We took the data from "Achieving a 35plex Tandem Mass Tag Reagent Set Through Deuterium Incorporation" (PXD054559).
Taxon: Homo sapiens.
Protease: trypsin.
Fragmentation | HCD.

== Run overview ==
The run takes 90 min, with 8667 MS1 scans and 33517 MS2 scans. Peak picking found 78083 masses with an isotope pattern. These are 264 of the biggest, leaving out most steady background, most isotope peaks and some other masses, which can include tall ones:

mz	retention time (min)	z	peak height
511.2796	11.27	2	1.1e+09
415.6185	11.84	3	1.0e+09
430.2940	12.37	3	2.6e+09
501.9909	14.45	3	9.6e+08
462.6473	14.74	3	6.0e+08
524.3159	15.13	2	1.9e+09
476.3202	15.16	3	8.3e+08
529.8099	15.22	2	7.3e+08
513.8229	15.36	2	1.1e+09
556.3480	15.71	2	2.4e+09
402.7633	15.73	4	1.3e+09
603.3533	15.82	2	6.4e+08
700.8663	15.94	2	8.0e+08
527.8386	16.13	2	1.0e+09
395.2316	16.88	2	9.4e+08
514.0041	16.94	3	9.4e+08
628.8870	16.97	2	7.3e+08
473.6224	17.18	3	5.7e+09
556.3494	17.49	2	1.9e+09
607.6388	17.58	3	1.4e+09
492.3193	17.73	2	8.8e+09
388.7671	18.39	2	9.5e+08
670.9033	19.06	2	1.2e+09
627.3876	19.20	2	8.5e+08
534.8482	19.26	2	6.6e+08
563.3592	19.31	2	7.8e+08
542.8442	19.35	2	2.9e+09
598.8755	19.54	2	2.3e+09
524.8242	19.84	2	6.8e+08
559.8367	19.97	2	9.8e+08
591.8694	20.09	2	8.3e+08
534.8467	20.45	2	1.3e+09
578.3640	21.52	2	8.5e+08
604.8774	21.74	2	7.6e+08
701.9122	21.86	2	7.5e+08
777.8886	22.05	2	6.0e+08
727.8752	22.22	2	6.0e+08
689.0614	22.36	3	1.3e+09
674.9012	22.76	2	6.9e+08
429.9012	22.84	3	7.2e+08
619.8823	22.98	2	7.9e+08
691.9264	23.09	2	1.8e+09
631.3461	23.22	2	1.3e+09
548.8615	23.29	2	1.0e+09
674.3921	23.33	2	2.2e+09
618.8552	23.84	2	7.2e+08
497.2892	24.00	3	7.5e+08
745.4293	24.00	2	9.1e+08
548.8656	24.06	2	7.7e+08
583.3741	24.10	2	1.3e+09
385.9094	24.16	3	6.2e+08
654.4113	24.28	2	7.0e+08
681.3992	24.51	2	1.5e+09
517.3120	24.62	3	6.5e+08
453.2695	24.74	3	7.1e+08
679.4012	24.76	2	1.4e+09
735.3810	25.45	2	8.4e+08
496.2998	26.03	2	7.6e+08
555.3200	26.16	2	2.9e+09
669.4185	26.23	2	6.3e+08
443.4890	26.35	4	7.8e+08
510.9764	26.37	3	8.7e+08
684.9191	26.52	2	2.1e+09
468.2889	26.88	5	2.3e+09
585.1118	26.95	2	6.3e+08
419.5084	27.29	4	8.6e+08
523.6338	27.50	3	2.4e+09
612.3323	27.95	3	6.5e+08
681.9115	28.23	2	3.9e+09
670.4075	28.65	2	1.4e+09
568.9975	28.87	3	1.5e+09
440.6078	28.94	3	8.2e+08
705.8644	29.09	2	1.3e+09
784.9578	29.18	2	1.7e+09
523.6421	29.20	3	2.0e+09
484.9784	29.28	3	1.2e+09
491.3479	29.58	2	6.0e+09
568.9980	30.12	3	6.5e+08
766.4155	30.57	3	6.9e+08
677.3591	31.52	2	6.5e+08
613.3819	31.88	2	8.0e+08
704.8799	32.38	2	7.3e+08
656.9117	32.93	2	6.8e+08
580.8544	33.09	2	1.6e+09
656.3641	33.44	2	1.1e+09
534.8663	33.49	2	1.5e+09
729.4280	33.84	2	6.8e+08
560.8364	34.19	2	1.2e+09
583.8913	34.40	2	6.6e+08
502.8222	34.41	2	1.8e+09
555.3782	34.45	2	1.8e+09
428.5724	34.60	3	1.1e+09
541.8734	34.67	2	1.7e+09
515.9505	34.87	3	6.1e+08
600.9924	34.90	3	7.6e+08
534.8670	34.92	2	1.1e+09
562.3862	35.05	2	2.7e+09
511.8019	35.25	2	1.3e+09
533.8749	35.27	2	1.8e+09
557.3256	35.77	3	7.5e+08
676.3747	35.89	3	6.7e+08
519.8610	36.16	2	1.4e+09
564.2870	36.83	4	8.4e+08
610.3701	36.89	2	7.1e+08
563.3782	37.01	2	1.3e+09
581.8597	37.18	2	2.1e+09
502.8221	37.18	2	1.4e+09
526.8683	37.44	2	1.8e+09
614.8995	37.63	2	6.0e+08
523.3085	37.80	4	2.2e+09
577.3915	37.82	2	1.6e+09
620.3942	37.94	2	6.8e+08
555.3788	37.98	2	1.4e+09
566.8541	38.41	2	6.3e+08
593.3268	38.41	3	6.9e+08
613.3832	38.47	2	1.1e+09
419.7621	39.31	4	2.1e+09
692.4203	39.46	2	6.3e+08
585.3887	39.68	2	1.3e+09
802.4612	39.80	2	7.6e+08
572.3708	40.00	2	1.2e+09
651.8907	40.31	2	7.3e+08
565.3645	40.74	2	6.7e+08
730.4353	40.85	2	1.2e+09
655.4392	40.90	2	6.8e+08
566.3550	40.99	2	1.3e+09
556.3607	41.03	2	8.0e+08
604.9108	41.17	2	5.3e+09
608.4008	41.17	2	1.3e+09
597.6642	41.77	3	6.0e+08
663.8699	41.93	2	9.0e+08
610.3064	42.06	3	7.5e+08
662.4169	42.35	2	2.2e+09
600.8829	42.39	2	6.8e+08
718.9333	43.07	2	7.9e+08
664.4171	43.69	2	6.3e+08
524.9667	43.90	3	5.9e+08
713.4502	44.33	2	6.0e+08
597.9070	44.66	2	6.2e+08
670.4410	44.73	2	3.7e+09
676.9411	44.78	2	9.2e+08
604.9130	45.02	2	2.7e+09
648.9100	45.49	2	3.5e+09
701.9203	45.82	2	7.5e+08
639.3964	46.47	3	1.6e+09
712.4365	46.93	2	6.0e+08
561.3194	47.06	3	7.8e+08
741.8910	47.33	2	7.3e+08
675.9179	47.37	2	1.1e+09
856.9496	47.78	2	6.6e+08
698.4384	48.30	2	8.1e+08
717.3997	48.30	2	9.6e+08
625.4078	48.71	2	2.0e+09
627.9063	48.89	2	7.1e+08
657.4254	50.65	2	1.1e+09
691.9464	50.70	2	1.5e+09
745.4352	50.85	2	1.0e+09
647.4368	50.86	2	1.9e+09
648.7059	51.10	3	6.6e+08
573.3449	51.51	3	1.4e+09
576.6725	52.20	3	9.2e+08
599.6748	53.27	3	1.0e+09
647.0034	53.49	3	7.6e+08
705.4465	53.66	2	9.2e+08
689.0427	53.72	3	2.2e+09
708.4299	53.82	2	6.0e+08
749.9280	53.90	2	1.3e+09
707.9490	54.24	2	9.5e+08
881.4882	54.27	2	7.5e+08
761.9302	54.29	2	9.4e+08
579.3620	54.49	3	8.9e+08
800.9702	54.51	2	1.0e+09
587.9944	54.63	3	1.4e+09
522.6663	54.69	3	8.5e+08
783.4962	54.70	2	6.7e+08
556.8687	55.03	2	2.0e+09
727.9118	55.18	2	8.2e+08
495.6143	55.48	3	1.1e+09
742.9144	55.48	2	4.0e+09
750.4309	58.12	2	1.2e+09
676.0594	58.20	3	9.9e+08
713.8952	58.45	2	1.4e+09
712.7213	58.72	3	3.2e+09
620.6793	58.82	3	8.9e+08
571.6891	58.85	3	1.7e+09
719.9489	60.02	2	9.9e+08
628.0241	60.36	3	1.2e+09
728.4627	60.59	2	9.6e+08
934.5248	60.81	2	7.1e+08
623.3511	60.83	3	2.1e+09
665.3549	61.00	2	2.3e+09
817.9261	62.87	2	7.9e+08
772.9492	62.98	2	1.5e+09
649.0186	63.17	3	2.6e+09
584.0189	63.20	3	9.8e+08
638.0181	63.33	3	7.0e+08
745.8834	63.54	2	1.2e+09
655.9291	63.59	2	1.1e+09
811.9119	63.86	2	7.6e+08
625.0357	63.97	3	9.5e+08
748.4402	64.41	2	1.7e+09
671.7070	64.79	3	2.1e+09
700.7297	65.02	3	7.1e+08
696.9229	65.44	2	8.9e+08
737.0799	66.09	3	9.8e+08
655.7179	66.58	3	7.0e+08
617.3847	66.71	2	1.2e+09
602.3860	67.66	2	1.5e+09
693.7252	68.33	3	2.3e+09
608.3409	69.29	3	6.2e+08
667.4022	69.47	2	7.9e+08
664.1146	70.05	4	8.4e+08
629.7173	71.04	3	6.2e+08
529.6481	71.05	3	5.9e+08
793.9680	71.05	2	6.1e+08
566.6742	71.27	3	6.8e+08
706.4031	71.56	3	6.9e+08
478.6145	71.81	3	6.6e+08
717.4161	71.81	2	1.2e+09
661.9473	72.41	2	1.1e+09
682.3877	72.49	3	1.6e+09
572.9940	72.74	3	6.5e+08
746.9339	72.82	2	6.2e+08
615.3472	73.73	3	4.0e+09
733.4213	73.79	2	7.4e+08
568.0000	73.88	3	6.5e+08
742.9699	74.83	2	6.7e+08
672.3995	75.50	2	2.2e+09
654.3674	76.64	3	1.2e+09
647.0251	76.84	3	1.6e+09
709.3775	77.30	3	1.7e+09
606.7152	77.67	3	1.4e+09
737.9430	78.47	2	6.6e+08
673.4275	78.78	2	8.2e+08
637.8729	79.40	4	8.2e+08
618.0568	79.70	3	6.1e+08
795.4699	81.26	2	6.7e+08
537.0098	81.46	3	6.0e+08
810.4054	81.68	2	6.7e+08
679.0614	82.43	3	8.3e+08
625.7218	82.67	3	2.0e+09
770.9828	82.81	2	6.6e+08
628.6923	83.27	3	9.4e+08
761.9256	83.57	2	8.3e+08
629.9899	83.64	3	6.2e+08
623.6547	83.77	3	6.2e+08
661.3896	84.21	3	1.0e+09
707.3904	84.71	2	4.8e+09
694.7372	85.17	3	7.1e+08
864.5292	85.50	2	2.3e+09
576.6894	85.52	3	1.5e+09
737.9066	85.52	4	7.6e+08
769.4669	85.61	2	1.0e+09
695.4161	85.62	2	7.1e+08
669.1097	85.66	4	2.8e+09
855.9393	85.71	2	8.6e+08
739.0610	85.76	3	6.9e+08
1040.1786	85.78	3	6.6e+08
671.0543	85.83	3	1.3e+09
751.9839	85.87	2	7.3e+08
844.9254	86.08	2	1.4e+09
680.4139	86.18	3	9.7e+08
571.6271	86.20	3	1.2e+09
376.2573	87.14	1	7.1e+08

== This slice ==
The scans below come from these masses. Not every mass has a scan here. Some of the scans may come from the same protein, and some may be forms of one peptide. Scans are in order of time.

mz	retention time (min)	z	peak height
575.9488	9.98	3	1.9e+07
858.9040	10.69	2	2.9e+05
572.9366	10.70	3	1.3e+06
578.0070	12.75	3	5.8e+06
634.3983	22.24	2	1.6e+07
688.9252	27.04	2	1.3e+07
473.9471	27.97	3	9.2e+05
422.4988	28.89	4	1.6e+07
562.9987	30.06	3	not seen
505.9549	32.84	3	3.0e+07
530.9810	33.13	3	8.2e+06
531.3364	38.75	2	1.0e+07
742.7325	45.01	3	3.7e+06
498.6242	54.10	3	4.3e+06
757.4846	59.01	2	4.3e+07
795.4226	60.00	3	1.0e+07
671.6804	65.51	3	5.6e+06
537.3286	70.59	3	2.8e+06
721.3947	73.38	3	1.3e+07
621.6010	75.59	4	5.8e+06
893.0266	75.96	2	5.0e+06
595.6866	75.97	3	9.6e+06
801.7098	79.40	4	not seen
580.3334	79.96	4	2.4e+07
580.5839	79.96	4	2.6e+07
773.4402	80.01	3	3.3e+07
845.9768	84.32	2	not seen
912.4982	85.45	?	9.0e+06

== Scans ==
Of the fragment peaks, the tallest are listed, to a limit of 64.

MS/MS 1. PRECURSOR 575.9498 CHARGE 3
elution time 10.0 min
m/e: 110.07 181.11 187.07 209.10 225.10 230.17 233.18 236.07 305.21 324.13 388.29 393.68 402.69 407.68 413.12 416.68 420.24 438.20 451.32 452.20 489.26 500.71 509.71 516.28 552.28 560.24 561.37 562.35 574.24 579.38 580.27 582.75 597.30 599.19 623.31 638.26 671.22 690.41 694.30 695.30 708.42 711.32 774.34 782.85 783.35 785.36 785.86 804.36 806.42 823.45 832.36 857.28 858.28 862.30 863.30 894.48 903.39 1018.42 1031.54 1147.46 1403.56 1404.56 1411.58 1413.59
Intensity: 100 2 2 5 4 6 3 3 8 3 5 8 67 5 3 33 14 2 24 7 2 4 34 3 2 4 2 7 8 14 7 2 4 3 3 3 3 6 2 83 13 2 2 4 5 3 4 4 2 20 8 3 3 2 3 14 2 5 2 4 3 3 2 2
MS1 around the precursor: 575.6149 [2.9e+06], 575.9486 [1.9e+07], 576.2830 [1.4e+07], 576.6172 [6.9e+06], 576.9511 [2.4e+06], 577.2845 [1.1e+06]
Sequence: (+304.21)-DC(+57.02)DHADEQK(+304.21) (99%)
Protein: CCHC-type zinc finger nucleic acid binding protein (CNBP, P62633)
Interpreted peaks:
mz,ion
451.32,y1
579.38,y2
708.42,y3
823.45,y4
894.48,y5
1031.54,y6
516.28,y6^2
420.24,b1
580.27,b2
695.30,b3
832.36,b4
416.68,b4^2
903.39,b5
452.20,b5^2
1018.42,b6
509.71,b6^2
1147.46,b7
574.24,b7^2
638.26,b8^2
561.37,y2-H2O
562.35,y2-NH3
690.41,y3-H2O
806.42,y4-NH3
407.68,b4-H2O^2
500.71,b6-H2O^2
552.28,a2
804.36,a4
181.11,int. HA-CO
187.07,int. AD
209.10,int. HA
324.13,int. DHA
413.12,int. C(+57.02)DH
110.07,imm. H
305.21,intact tag

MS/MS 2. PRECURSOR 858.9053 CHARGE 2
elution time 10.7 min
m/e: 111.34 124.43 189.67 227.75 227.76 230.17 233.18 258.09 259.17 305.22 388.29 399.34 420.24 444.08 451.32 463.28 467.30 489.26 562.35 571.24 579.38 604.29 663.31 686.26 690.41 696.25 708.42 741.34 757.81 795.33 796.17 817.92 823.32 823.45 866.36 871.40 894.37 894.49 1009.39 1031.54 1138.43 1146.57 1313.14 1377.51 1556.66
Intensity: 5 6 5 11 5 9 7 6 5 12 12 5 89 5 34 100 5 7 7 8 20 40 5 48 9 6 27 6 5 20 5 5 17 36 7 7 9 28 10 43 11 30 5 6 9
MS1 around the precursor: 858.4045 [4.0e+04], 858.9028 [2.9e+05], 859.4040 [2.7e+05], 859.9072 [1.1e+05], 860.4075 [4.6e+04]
Compared with scan 1, this peptide measures about 9.03 Da lighter. Recurring here: that scan's b1, y1, y2, y3, y4, y5 and y6. Shifted by that mass: that scan's b2 to 571.24, b3 to 686.26, b4 to 823.32, b5 to 894.37, b6 to 1009.39.
Sequence: (+304.21)-DC(+47.98)DHADEQK(+304.21) (90%)
Protein: CCHC-type zinc finger nucleic acid binding protein (CNBP, P62633)
Interpreted peaks:
mz,ion
451.32,y1
579.38,y2
708.42,y3
823.45,y4
894.49,y5
1031.54,y6
1146.57,y7
420.24,b1
571.24,b2
686.26,b3
823.32,b4
894.37,b5
1009.39,b6
1138.43,b7
562.35,y2-NH3
690.41,y3-H2O
795.33,a4
866.36,a5
305.22,intact tag

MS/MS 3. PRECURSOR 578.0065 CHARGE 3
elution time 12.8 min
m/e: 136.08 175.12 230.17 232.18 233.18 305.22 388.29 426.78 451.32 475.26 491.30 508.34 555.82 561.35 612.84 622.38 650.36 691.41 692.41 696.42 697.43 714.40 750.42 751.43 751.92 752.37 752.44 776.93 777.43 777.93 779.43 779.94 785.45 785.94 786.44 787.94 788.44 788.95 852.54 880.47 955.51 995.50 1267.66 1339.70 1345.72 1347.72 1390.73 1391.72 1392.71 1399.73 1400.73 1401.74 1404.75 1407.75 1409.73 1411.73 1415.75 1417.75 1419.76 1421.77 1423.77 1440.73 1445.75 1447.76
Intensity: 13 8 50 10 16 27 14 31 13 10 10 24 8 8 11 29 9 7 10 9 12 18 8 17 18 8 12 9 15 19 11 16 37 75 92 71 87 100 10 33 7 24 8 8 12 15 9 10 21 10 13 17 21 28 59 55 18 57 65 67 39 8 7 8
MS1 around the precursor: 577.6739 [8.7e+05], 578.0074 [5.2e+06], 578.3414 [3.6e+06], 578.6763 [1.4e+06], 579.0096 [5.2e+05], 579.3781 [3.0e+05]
Sequence: (+304.21)-K(+304.21)DEENGK(+304.21) (90%)
Protein: Peripheral plasma membrane protein CASK (CASK, O14936)
Interpreted peaks:
mz,ion
451.32,y1
508.34,y2
622.38,y3
751.43,y4
880.47,y5
995.50,y6
852.54,b2
426.78,b2^2
491.30,b3^2
555.82,b4^2
612.84,b5^2
305.22,intact tag

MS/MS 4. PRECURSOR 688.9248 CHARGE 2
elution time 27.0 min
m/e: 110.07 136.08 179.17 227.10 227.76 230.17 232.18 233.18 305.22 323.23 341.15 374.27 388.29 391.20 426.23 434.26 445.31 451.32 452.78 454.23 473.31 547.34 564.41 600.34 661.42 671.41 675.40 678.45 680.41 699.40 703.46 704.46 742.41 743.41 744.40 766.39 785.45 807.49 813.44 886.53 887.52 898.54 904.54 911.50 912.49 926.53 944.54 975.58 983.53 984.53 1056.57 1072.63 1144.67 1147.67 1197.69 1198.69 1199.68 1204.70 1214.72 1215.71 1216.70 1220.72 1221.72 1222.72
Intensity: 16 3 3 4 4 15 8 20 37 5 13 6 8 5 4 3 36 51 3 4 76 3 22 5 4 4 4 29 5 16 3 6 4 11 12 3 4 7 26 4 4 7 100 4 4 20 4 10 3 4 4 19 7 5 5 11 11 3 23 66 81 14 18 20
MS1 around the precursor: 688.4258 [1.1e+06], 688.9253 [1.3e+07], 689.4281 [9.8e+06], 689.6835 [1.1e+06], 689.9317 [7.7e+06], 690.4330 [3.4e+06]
Sequence: (+304.21)-PAPENLK(+304.21) (85%); (+304.21)-PAPENIK(+304.21) (10%)
The I/L forms fit the peaks equally well.
Protein: Protein phosphatase Slingshot homolog 1 (SSH1, Q8WYL5) (or a close relative)
Interpreted peaks (best match):
mz,ion
451.32,y1
564.41,y2
678.45,y3
807.49,y4
904.54,y5
452.78,y5^2
975.58,y6
473.31,b2
699.40,b4
813.44,b5
926.53,b6
661.42,y3-NH3
886.53,y5-H2O
887.52,y5-NH3
374.27,a1
445.31,a2
785.45,a5
898.54,a6
680.41,precursor-NH3^2
227.10,int. PE
341.15,int. PEN
454.23,int. PENL
305.22,intact tag

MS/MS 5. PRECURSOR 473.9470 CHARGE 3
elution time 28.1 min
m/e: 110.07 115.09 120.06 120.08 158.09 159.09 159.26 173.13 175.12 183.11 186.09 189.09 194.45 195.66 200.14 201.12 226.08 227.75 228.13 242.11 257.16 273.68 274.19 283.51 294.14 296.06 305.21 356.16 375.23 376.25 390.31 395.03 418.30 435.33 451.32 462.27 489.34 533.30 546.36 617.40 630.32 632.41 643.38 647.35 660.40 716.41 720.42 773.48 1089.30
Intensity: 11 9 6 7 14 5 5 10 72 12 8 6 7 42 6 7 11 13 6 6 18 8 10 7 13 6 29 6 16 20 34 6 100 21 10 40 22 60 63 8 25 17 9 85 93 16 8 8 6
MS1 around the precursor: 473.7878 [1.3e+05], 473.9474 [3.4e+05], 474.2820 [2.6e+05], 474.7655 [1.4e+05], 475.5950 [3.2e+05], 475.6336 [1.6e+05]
Sequence: (+304.21)-IQNLNASTVR (99%)
Protein: F-box/WD repeat-containing protein 5 (FBXW5, Q969U6)
Interpreted peaks:
mz,ion
175.12,y1
274.19,y2
375.23,y3
462.27,y4
533.30,y5
647.35,y6
418.30,b1
546.36,b2
660.40,b3
773.48,b4
158.09,y1-NH3
257.16,y2-NH3
630.32,y6-NH3
643.38,b3-NH3
390.31,a1
632.41,a3
173.13,int. TV-CO
183.11,int. TV-H2O
186.09,int. NA
189.09,int. ST
200.14,int. NL-CO
201.12,int. TV
228.13,int. NL
305.21,intact tag

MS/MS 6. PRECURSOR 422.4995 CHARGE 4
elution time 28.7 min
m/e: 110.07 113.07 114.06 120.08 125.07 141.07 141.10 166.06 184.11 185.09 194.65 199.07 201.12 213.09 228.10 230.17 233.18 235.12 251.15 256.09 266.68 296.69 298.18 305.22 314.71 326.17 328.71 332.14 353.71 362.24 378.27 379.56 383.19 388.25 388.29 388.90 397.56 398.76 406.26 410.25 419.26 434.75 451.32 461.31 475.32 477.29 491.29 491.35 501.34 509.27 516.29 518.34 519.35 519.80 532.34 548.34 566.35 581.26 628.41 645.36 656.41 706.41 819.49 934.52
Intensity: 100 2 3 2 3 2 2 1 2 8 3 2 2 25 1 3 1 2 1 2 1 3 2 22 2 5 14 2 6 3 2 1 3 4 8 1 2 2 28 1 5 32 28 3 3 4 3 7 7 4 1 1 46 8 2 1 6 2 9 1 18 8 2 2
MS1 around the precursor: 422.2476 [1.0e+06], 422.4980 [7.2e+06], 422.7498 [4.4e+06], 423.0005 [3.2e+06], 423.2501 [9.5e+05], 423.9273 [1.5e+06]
Sequence: (+304.21)-TLHPDLGT(-18.01)DK(+304.21) (85%)
Protein: L-lactate dehydrogenase A chain (LDHA, P00338)
Interpreted peaks:
mz,ion
451.32,y1
566.35,y2
706.41,y4
353.71,y4^2
819.49,y5
410.25,y5^2
934.52,y6
516.29,y7^2
406.26,b1
519.35,b2
656.41,b3
328.71,b3^2
434.75,b5^2
491.29,b6^2
519.80,b7^2
548.34,y2-H2O
501.34,b2-H2O
378.27,a1
491.35,a2
628.41,a3
113.07,int. GT(-18.01)-CO
141.07,int. GT(-18.01)
185.09,int. PD-CO
199.07,int. T(-18.01)D
213.09,int. PD
235.12,int. HP
251.15,int. LH
256.09,int. GT(-18.01)D
326.17,int. PDL
383.19,int. PDLG
581.26,int. PDLGT(-18.01)D
110.07,imm. H
305.22,intact tag

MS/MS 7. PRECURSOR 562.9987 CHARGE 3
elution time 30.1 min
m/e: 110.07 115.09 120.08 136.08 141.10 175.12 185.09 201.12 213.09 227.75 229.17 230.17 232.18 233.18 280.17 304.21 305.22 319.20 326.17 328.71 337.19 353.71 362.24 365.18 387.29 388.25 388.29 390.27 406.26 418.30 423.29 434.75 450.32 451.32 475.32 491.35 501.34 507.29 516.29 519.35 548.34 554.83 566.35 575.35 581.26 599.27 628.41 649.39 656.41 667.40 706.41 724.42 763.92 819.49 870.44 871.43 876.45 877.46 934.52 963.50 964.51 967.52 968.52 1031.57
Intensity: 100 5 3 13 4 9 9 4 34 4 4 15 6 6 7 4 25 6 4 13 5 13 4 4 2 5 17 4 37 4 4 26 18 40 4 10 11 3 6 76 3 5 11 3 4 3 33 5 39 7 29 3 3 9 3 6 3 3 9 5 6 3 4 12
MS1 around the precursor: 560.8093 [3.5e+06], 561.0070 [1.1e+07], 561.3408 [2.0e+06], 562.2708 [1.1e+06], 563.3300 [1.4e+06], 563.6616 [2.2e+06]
Sequence: unidentified

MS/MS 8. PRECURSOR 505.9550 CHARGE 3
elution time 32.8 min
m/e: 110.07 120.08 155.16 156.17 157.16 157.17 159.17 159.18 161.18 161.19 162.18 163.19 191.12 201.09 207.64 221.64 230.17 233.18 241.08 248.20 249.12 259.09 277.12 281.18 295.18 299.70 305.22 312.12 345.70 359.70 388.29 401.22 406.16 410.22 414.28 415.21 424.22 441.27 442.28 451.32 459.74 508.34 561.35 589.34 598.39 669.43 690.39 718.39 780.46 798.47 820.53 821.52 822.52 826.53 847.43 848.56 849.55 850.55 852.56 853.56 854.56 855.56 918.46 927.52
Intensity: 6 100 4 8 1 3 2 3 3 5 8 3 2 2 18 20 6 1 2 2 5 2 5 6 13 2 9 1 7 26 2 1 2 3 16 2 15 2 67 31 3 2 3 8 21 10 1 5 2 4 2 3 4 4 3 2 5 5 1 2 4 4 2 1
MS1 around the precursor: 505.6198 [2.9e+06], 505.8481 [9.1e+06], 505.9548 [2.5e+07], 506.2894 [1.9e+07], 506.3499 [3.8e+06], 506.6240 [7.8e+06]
Sequence: (+304.21)-HFEEAFK(+304.21) (99%)
Protein: Nuclear valosin-containing protein-like (NVL, O15381)
Interpreted peaks:
mz,ion
451.32,y1
598.39,y2
299.70,y2^2
669.43,y3
798.47,y4
927.52,y5
442.28,b1
221.64,b1^2
589.34,b2
295.18,b2^2
718.39,b3
359.70,b3^2
847.43,b4
424.22,b4^2
918.46,b5
459.74,b5^2
780.46,y4-H2O
415.21,b4-H2O^2
414.28,a1
561.35,a2
690.39,a3
201.09,int. EA
241.08,int. EE-H2O
249.12,int. FE-CO
259.09,int. EE
277.12,int. FE
406.16,int. FEE
110.07,imm. H
120.08,imm. F
305.22,intact tag

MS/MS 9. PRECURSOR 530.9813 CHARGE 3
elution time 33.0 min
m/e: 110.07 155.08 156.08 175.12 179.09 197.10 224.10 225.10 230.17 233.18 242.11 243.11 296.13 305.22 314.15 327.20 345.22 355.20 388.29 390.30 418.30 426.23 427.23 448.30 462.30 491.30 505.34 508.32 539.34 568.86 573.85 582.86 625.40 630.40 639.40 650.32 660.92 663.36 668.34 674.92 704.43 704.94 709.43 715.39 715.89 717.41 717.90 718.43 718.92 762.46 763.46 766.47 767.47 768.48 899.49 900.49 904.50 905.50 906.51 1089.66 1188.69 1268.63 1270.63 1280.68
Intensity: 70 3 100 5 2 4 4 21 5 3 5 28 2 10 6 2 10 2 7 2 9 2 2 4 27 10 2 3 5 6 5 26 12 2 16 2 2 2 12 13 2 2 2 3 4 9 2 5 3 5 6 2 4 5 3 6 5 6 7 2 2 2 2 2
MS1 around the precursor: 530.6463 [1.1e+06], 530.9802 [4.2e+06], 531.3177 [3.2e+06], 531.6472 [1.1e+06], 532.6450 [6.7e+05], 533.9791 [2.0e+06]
Sequence: (+304.21)-WK(+304.21)PGSLASH (99%)
Protein: Cyclin-dependent kinase 1 (CDK1, P06493)
Interpreted peaks:
mz,ion
156.08,y1
243.11,y2
314.15,y3
427.23,y4
668.34,y7
491.30,b1
462.30,b2^2
539.34,b4^2
582.86,b5^2
639.40,b6^2
674.92,b7^2
718.43,b8^2
225.10,y2-H2O
296.13,y3-H2O
650.32,y7-H2O
573.85,b5-H2O^2
630.40,b6-H2O^2
709.43,b8-H2O^2
155.08,int. PG
224.10,int. PGS-H2O
242.11,int. PGS
355.20,int. PGSL
426.23,int. PGSLA
110.07,imm. H
305.22,intact tag

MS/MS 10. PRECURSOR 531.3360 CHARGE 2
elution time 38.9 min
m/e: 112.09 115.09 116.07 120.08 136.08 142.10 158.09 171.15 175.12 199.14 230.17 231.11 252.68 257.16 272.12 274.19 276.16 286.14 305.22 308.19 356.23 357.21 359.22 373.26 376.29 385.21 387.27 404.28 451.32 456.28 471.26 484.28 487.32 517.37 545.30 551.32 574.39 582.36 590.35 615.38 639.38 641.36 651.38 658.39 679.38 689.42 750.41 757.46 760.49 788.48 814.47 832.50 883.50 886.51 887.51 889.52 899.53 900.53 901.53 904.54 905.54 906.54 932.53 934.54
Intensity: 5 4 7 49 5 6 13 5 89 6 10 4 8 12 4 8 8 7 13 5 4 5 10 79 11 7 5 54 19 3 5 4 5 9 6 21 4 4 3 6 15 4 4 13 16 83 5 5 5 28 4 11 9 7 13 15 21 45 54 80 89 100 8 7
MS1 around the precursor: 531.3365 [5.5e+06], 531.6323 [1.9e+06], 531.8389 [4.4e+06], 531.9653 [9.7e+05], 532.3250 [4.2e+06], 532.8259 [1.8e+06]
Sequence: (+304.21)-VLGDVVR (99%)
Protein: A-kinase anchor protein 13 (AKAP13, Q12802)
Interpreted peaks:
mz,ion
175.12,y1
274.19,y2
373.26,y3
545.30,y5
658.39,y6
404.28,b1
517.37,b2
574.39,b3
689.42,b4
788.48,b5
158.09,y1-NH3
257.16,y2-NH3
356.23,y3-NH3
471.26,y4-NH3
641.36,y6-NH3
376.29,a1
760.49,a5
272.12,int. GDV
286.14,int. LGD
385.21,int. LGDV
112.09,imm. R-NH3
305.22,intact tag

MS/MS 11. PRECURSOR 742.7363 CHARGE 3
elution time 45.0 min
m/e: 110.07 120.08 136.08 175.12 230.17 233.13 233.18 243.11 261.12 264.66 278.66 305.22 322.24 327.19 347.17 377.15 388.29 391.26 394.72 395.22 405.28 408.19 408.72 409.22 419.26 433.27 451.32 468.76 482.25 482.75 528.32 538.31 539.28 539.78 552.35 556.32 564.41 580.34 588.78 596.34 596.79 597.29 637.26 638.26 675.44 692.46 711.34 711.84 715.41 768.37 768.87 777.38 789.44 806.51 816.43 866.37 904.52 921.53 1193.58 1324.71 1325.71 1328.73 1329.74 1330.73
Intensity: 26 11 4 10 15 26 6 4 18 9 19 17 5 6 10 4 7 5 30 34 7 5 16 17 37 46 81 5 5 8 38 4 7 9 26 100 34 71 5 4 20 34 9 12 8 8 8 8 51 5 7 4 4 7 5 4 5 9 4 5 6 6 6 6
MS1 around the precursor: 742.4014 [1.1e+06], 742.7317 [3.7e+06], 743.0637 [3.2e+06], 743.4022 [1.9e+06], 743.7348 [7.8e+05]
Sequence: (+304.21)-NHPYFNDLDNQIK(+304.21) (99%)
Protein: Cyclin-dependent kinase 1 (CDK1, P06493)
Interpreted peaks:
mz,ion
451.32,y1
564.41,y2
692.46,y3
806.51,y4
921.53,y5
419.26,b1
556.32,b2
278.66,b2^2
327.19,b3^2
816.43,b4
408.72,b4^2
482.25,b5^2
596.79,b7^2
675.44,y3-NH3
904.52,y5-NH3
538.31,b2-H2O
391.26,a1
528.32,a2
233.13,int. PY-CO
243.11,int. NQ
261.12,int. PY
377.15,int. FND
408.19,int. PYF
637.26,int. PYFND
110.07,imm. H
120.08,imm. F
136.08,imm. Y
305.22,intact tag
409.22,b4^2 isotope

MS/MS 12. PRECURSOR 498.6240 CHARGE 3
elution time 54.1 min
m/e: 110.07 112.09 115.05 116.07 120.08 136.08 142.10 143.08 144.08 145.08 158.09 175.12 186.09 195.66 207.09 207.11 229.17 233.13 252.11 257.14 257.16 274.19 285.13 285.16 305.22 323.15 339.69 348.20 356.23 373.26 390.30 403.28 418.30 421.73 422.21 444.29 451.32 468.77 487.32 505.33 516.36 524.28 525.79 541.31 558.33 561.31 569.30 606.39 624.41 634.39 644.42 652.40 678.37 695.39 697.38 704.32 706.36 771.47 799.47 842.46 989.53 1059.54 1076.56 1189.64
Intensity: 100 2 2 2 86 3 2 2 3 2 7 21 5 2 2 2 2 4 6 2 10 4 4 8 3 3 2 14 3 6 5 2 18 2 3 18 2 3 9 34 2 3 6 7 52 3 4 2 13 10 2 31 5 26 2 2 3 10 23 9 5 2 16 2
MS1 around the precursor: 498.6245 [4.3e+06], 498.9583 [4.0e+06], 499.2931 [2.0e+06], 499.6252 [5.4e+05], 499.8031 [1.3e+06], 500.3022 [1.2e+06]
Sequence: (+304.21)-ISFFHNAVVR (99%)
Protein: DnaJ homolog subfamily C member 16 (DNAJC16, Q9Y2G8)
Interpreted peaks:
mz,ion
175.12,y1
274.19,y2
373.26,y3
444.29,y4
558.33,y5
695.39,y6
348.20,y6^2
842.46,y7
421.73,y7^2
989.53,y8
1076.56,y9
418.30,b1
505.33,b2
652.40,b3
799.47,b4
468.77,b5^2
525.79,b6^2
561.31,b7^2
158.09,y1-NH3
257.16,y2-NH3
356.23,y3-NH3
541.31,y5-NH3
678.37,y6-NH3
339.69,y6-NH3^2
1059.54,y9-NH3
487.32,b2-H2O
634.39,b3-H2O
390.30,a1
624.41,a3
771.47,a4
186.09,int. NA
252.11,int. HN
257.14,int. FH-CO
285.13,int. FH
285.16,int. NAV
323.15,int. HNA
422.21,int. HNAV
110.07,imm. H
112.09,imm. R-NH3
120.08,imm. F
305.22,intact tag

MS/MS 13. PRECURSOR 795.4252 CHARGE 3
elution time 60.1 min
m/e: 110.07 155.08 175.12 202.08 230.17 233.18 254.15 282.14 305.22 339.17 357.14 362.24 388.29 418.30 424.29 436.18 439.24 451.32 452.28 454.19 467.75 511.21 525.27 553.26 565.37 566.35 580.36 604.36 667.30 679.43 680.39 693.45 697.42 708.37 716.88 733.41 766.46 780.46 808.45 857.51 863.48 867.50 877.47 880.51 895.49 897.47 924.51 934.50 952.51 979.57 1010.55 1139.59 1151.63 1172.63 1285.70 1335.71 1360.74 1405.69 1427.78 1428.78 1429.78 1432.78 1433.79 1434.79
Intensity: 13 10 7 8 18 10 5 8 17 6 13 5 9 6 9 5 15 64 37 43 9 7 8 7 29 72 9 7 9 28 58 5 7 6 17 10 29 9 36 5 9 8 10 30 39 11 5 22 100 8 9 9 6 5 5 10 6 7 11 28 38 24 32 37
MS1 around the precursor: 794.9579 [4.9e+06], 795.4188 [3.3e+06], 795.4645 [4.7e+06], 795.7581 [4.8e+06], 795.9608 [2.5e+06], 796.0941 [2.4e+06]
Sequence: (+304.21)-FLDQSGPPSGDVNSLDK(+304.21) (99%)
Protein: A-kinase anchor protein 13 (AKAP13, Q12802)
Interpreted peaks:
mz,ion
451.32,y1
566.35,y2
679.43,y3
766.46,y4
880.51,y5
979.57,y6
1151.63,y8
1335.71,y10
716.88,y11^2
452.28,b1
565.37,b2
680.39,b3
808.45,b4
895.49,b5
952.51,b6
1405.69,b11
863.48,y5-NH3
708.37,y11-NH3^2
877.47,b5-H2O
934.50,b6-H2O
424.29,a1
780.46,a4
867.50,a5
924.51,a6
155.08,int. GP
202.08,int. NS
282.14,int. PPS
339.17,int. SGPP
357.14,int. PSGD
454.19,int. PPSGD
553.26,int. PPSGDV
305.22,intact tag

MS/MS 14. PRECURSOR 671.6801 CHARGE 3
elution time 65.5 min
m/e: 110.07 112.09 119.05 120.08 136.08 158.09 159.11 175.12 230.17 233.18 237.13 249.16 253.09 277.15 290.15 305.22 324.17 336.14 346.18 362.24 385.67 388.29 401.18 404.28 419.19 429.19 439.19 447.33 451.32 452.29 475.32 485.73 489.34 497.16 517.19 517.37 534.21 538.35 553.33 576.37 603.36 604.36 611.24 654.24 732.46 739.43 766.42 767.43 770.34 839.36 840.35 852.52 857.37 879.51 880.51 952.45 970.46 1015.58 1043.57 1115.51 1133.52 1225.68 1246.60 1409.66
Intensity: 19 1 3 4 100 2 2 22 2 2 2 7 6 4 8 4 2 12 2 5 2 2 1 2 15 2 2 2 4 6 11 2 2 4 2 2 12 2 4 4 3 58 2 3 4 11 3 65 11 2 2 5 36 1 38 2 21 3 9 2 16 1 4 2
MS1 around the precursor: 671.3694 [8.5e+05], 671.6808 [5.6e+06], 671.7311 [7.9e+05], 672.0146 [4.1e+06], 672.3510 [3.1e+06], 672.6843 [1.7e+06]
Sequence: (+304.21)-GLEYLYLSVHDEDR (99%)
Protein: Cytoplasmic dynein 1 light intermediate chain 2 (DYNC1LI2, O43237)
Interpreted peaks:
mz,ion
175.12,y1
290.15,y2
419.19,y3
534.21,y4
336.14,y5^2
770.34,y6
385.67,y6^2
857.37,y7
429.19,y7^2
970.46,y8
485.73,y8^2
1133.52,y9
1246.60,y10
1409.66,y11
362.24,b1
475.32,b2
604.36,b3
767.43,b4
880.51,b5
1043.57,b6
158.09,y1-NH3
401.18,y3-H2O
517.19,y4-NH3
654.24,y5-NH3
839.36,y7-H2O
840.35,y7-NH3
952.45,y8-H2O
1115.51,y9-H2O
1225.68,b8-H2O
447.33,a2
576.37,a3
739.43,a4
852.52,a5
1015.58,a6
237.13,int. VH
249.16,int. YL-CO
253.09,int. HD
277.15,int. YL
324.17,int. SVH
439.19,int. SVHD
497.16,int. HDED
110.07,imm. H
112.09,imm. R-NH3
136.08,imm. Y
305.22,intact tag

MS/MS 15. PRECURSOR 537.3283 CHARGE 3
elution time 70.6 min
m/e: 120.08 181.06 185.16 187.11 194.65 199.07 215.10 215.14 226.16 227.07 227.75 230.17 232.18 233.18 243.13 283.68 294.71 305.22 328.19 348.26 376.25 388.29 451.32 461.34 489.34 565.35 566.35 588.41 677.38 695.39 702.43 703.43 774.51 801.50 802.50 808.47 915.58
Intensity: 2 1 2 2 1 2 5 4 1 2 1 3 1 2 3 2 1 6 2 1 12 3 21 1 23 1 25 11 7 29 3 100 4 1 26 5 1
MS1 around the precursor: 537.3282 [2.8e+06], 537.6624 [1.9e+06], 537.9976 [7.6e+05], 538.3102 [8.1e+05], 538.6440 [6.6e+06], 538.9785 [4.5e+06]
Sequence: (+304.21)-ALVDVLEDK(+304.21) (50%); (+304.21)-ALVDVIEDK(+304.21) (50%)
The I/L forms fit the peaks equally well.
Protein: L-lactate dehydrogenase A chain (LDHA, P00338) (or a close relative)
Interpreted peaks (best match):
mz,ion
451.32,y1
226.16,y1^2
566.35,y2
283.68,y2^2
695.39,y3
808.47,y4
376.25,b1
489.34,b2
588.41,b3
703.43,b4
802.50,b5
915.58,b6
677.38,y3-H2O
348.26,a1
461.34,a2
774.51,a5
187.11,int. VD-CO
215.10,int. VD
215.14,int. LE-CO
243.13,int. LE
328.19,int. LVD
305.22,intact tag

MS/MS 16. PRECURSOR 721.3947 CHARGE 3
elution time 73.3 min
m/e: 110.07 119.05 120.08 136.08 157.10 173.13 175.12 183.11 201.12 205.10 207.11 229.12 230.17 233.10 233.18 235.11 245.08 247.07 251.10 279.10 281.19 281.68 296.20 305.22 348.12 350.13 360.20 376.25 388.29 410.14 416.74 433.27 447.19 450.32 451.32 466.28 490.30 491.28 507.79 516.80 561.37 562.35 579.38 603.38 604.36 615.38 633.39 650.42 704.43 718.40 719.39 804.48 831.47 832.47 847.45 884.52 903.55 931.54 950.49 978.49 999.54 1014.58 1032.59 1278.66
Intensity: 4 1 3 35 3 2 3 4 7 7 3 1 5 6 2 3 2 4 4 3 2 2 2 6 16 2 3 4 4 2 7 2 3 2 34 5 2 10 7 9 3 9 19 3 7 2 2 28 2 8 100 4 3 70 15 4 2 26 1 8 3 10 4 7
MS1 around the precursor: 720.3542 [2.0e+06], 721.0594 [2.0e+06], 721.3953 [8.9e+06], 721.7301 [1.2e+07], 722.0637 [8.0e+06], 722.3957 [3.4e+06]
Sequence: (+304.21)-ADLDIVTMDYAAQK(+304.21) (99%)
Protein: tRNA pseudouridine(38/39) synthase (PUS3, Q9BZE2)
Interpreted peaks:
mz,ion
451.32,y1
579.38,y2
650.42,y3
884.52,y5
999.54,y6
376.25,b1
491.28,b2
604.36,b3
719.39,b4
832.47,b5
931.54,b6
1032.59,b7
1278.66,b9
561.37,y2-H2O
562.35,y2-NH3
281.68,y2-NH3^2
633.39,y3-NH3
704.43,y4-NH3
1014.58,b7-H2O
804.48,a5
903.55,a6
173.13,int. VT-CO
183.11,int. VT-H2O
201.12,int. VT
205.10,int. TM-CO
207.11,int. YA-CO
229.12,int. DL
233.10,int. TM
235.11,int. YA
247.07,int. MD
251.10,int. DY-CO
279.10,int. DY
348.12,int. TMD
350.13,int. DYA
410.14,int. MDY
447.19,int. VTMD
136.08,imm. Y
305.22,intact tag

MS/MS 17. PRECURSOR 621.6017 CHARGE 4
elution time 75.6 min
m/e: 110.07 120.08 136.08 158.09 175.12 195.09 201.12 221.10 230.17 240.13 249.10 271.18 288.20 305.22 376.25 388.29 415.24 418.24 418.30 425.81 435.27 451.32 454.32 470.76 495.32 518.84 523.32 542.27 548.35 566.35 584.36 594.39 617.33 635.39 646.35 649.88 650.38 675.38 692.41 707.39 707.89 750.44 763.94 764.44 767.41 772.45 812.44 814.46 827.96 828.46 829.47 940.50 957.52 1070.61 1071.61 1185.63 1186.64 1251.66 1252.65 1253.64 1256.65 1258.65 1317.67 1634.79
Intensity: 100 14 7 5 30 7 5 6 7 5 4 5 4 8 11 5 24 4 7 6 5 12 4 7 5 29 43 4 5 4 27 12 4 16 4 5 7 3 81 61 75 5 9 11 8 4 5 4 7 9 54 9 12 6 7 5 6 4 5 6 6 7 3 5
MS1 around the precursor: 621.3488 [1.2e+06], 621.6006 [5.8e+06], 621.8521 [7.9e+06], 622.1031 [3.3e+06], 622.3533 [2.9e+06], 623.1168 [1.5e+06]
Sequence: (+304.21)-LK(+304.21)GEMMDLQHGSLFLR (99%)
Protein: L-lactate dehydrogenase A chain (LDHA, P00338)
Interpreted peaks:
mz,ion
175.12,y1
288.20,y2
435.27,y3
548.35,y4
635.39,y5
692.41,y6
829.47,y7
415.24,y7^2
957.52,y8
1070.61,y9
1185.63,y10
418.30,b1
425.81,b2^2
454.32,b3^2
518.84,b4^2
584.36,b5^2
649.88,b6^2
707.39,b7^2
763.94,b8^2
827.96,b9^2
158.09,y1-NH3
271.18,y2-NH3
418.24,y3-NH3
675.38,y6-NH3
812.44,y7-NH3
940.50,y8-NH3
470.76,y8-NH3^2
617.33,precursor-NH3^4
828.46,precursor^3
195.09,int. HG
201.12,int. SL
110.07,imm. H
120.08,imm. F
305.22,intact tag
650.38,b6^2 isotope
707.89,b7^2 isotope
764.44,b8^2 isotope
1071.61,y9 isotope
1186.64,y10 isotope

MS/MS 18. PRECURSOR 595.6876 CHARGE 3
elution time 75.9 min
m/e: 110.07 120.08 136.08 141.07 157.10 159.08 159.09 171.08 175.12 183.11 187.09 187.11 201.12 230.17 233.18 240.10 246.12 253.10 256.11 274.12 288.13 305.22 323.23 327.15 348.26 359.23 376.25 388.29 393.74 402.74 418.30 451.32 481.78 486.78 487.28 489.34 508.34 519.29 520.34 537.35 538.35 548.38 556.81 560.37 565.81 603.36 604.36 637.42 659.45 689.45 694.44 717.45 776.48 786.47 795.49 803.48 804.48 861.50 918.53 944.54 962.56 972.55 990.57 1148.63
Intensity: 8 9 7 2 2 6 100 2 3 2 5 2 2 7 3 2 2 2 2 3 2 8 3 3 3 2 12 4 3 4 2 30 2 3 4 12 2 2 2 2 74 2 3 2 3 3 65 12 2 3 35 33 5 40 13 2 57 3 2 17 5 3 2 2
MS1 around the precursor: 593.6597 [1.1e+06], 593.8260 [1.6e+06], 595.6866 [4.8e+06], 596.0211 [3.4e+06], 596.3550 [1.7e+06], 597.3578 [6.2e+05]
Sequence: (+304.21)-ALDLSWTGVSK(+304.21) (99%)
Protein: F-box/LRR-repeat protein 19 (FBXL19, Q6PCT2)
Interpreted peaks:
mz,ion
451.32,y1
538.35,y2
637.42,y3
694.44,y4
795.49,y5
376.25,b1
489.34,b2
604.36,b3
717.45,b4
804.48,b5
990.57,b6
1148.63,b8
520.34,y2-H2O
786.47,b5-H2O
972.55,b6-H2O
348.26,a1
689.45,a4
776.48,a5
141.07,int. TG-H2O
157.10,int. GV
159.08,int. TG
183.11,int. LS-H2O
187.11,int. VS
201.12,int. LS
246.12,int. SW-CO
256.11,int. SW-H2O
274.12,int. SW
288.13,int. WT
159.09,imm. W
305.22,intact tag

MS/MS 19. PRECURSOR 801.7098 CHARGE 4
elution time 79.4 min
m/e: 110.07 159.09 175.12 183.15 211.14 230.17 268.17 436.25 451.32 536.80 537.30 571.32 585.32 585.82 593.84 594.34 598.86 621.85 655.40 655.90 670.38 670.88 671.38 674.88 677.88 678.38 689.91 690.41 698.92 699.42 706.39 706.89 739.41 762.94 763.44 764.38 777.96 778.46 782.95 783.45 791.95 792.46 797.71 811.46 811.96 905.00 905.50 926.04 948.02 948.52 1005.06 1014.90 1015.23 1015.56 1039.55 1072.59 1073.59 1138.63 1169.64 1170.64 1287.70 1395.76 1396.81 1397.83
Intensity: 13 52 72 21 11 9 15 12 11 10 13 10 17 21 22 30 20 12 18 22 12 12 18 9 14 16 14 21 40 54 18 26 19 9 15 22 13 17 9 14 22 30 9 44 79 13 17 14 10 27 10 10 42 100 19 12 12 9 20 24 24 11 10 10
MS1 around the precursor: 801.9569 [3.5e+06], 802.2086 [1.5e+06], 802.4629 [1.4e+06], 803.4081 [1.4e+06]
Sequence: (+304.21)-AVRPGSGGPLLSWPLGPAPPPRPPQLER (90%)
Protein: F-box/LRR-repeat protein 19 (FBXL19, Q6PCT2)
Interpreted peaks:
mz,ion
175.12,y1
739.41,y6
593.84,y10^2
677.88,y12^2
706.39,y13^2
762.94,y14^2
811.46,y15^2
948.02,y17^2
598.86,b10^2
655.40,b11^2
698.92,b12^2
791.95,b13^2
1072.59,y9-NH3
536.80,y9-NH3^2
1169.64,y10-NH3
689.91,b12-H2O^2
782.95,b13-H2O^2
268.17,int. GPL
436.25,int. PPQL
159.09,imm. W
537.30,y9-NH3^2 isotope
594.34,y10^2 isotope
655.90,b11^2 isotope
678.38,y12^2 isotope
690.41,b12-H2O^2 isotope
699.42,b12^2 isotope
706.89,y13^2 isotope
763.44,y14^2 isotope
783.45,b13-H2O^2 isotope
792.46,b13^2 isotope
811.96,y15^2 isotope
1073.59,y9-NH3 isotope
1170.64,y10-NH3 isotope

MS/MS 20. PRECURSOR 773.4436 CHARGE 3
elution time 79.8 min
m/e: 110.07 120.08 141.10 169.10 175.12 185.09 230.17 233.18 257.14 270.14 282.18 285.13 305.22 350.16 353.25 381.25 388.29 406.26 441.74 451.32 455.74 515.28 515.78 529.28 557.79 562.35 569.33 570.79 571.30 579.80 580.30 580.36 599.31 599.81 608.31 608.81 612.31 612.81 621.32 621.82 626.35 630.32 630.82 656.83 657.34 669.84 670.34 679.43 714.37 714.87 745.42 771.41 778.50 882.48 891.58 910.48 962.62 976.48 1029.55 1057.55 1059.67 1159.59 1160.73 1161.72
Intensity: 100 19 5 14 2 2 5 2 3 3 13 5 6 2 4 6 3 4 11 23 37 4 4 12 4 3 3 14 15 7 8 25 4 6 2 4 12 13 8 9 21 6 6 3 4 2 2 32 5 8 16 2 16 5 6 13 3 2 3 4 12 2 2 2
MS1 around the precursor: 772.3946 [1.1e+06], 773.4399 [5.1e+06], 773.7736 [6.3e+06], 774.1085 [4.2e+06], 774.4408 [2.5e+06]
Sequence: (+304.21)-TYGFHFTTPALVVEK(+304.21) (99%)
Protein: Cytoplasmic dynein 1 light intermediate chain 2 (DYNC1LI2, O43237)
Interpreted peaks:
mz,ion
451.32,y1
580.36,y2
679.43,y3
778.50,y4
891.58,y5
962.62,y6
1059.67,y7
406.26,b1
569.33,b2
626.35,b3
910.48,b5
455.74,b5^2
1057.55,b6
529.28,b6^2
579.80,b7^2
630.32,b8^2
714.37,b10^2
562.35,y2-H2O
570.79,b7-H2O^2
621.32,b8-H2O^2
669.84,b9-H2O^2
882.48,a5
1029.55,a6
141.10,int. PA-CO
169.10,int. PA
257.14,int. FH-CO
270.14,int. TPA
282.18,int. PAL
285.13,int. FH
381.25,int. PALV
110.07,imm. H
120.08,imm. F
305.22,intact tag
571.30,b7-H2O^2 isotope
580.30,b7^2 isotope
621.82,b8-H2O^2 isotope
630.82,b8^2 isotope
670.34,b9-H2O^2 isotope
714.87,b10^2 isotope

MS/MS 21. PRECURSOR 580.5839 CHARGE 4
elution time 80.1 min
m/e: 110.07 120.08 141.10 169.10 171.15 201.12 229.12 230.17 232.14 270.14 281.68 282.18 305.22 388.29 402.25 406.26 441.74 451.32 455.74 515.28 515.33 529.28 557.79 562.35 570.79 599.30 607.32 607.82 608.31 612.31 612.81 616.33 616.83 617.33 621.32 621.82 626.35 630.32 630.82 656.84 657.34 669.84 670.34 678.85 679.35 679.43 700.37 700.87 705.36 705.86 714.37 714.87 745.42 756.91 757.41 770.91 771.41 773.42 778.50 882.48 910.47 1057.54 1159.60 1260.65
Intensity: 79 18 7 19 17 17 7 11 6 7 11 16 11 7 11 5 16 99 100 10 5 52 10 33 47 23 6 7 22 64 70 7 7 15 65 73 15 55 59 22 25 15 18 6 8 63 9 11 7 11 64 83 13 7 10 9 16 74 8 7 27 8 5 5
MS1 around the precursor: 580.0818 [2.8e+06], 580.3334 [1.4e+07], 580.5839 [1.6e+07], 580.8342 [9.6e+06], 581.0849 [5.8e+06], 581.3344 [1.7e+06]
Sequence: (+304.21)-TYGFHFTTPALVVEK(+304.21) picked at isotope +1 (99%)
Protein: Cytoplasmic dynein 1 light intermediate chain 2 (DYNC1LI2, O43237)
Interpreted peaks:
mz,ion
451.32,y1
679.43,y3
778.50,y4
406.26,b1
626.35,b3
773.42,b4
910.47,b5
455.74,b5^2
1057.54,b6
529.28,b6^2
630.32,b8^2
678.85,b9^2
714.37,b10^2
770.91,b11^2
562.35,y2-H2O
281.68,y2-H2O^2
570.79,b7-H2O^2
621.32,b8-H2O^2
669.84,b9-H2O^2
705.36,b10-H2O^2
745.42,a4
882.48,a5
141.10,int. PA-CO
169.10,int. PA
201.12,int. VE-CO
229.12,int. VE
270.14,int. TPA
282.18,int. PAL
110.07,imm. H
120.08,imm. F
305.22,intact tag
621.82,b8-H2O^2 isotope
630.82,b8^2 isotope
670.34,b9-H2O^2 isotope
679.35,b9^2 isotope
705.86,b10-H2O^2 isotope
714.87,b10^2 isotope
771.41,b11^2 isotope

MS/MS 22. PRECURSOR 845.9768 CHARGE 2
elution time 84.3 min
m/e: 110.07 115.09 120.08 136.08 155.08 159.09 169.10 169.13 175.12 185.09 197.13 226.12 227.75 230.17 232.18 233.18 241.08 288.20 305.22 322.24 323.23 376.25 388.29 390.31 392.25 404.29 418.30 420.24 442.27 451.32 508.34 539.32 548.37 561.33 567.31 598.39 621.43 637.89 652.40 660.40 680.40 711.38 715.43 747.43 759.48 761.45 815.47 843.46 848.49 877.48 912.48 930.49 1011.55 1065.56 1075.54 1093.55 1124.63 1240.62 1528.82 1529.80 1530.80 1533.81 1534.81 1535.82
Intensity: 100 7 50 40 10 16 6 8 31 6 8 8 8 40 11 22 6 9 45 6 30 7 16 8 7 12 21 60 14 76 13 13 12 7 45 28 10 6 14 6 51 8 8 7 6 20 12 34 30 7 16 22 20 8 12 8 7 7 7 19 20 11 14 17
Sequence: (+304.21)-DFLYSYFK(+304.21) (90%)
Protein: Leukotriene A-4 hydrolase (LTA4H, P09960)
Interpreted peaks:
mz,ion
451.32,y1
598.39,y2
761.45,y3
848.49,y4
1011.55,y5
1124.63,y6
420.24,b1
567.31,b2
680.40,b3
843.46,b4
930.49,b5
1093.55,b6
1240.62,b7
912.48,b5-H2O
1075.54,b6-H2O
392.25,a1
539.32,a2
652.40,a3
815.47,a4
1065.56,a6
120.08,imm. F
136.08,imm. Y
305.22,intact tag

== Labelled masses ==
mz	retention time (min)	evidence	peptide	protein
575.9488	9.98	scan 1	(+304.21)-DC(+57.02)DHADEQK(+304.21)	CNBP
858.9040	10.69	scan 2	(+304.21)-DC(+47.98)DHADEQK(+304.21)	CNBP
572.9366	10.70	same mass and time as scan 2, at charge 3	(+304.21)-DC(+47.98)DHADEQK(+304.21)	CNBP
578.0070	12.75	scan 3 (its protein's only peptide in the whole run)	(+304.21)-K(+304.21)DEENGK(+304.21)	CASK (rests on one peptide)
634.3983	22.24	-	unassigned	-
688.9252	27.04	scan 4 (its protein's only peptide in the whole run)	(+304.21)-PAPENLK(+304.21)	SSH1 (or a close relative) (rests on one peptide)
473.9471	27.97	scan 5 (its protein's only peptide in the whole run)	(+304.21)-IQNLNASTVR	FBXW5 (rests on one peptide)
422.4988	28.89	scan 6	(+304.21)-TLHPDLGT(-18.01)DK(+304.21)	LDHA
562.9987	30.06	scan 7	unassigned	-
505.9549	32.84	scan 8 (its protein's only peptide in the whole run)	(+304.21)-HFEEAFK(+304.21)	NVL (rests on one peptide)
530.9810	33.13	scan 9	(+304.21)-WK(+304.21)PGSLASH	CDK1
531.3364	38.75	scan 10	(+304.21)-VLGDVVR	AKAP13
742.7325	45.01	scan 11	(+304.21)-NHPYFNDLDNQIK(+304.21)	CDK1
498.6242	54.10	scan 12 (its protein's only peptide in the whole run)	(+304.21)-ISFFHNAVVR	DNAJC16 (rests on one peptide)
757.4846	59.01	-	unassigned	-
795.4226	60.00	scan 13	(+304.21)-FLDQSGPPSGDVNSLDK(+304.21)	AKAP13
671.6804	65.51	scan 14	(+304.21)-GLEYLYLSVHDEDR	DYNC1LI2
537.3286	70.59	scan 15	(+304.21)-ALVDVLEDK(+304.21) (I or L uncertain)	LDHA (or a close relative)
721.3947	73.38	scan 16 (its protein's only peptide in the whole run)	(+304.21)-ADLDIVTMDYAAQK(+304.21)	PUS3 (rests on one peptide)
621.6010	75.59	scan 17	(+304.21)-LK(+304.21)GEMMDLQHGSLFLR	LDHA
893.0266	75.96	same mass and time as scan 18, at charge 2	(+304.21)-ALDLSWTGVSK(+304.21)	FBXL19
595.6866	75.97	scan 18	(+304.21)-ALDLSWTGVSK(+304.21)	FBXL19
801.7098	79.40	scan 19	(+304.21)-AVRPGSGGPLLSWPLGPAPPPRPPQLER	FBXL19
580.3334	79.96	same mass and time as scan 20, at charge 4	(+304.21)-TYGFHFTTPALVVEK(+304.21)	DYNC1LI2
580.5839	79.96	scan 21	(+304.21)-TYGFHFTTPALVVEK(+304.21) picked at isotope +1	DYNC1LI2
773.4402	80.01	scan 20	(+304.21)-TYGFHFTTPALVVEK(+304.21)	DYNC1LI2
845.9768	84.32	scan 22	(+304.21)-DFLYSYFK(+304.21)	LTA4H
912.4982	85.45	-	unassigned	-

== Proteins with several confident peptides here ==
- Scans 6, 15 and 17: 3 peptides of L-lactate dehydrogenase A chain (LDHA, P00338). These scans cover residues 49-73 and 213-222 of its 332 residues. 1 of the peptides could also come from a close relative.
- Scans 9 and 11: 2 peptides of Cyclin-dependent kinase 1 (CDK1, P06493). These scans cover residues 244-252 and 283-295 of its 297 residues.
- Scans 10 and 13: 2 peptides of A-kinase anchor protein 13 (AKAP13, Q12802). These scans cover residues 118-134 and 1586-1592 of its 2813 residues.
- Scans 14, 20 and 21: 2 peptides of Cytoplasmic dynein 1 light intermediate chain 2 (DYNC1LI2, O43237). These scans cover residues 85-98 and 291-305 of its 492 residues.
- Scans 18 and 19: 2 peptides of F-box/LRR-repeat protein 19 (FBXL19, Q6PCT2). These scans cover residues 372-399 and 487-497 of its 694 residues.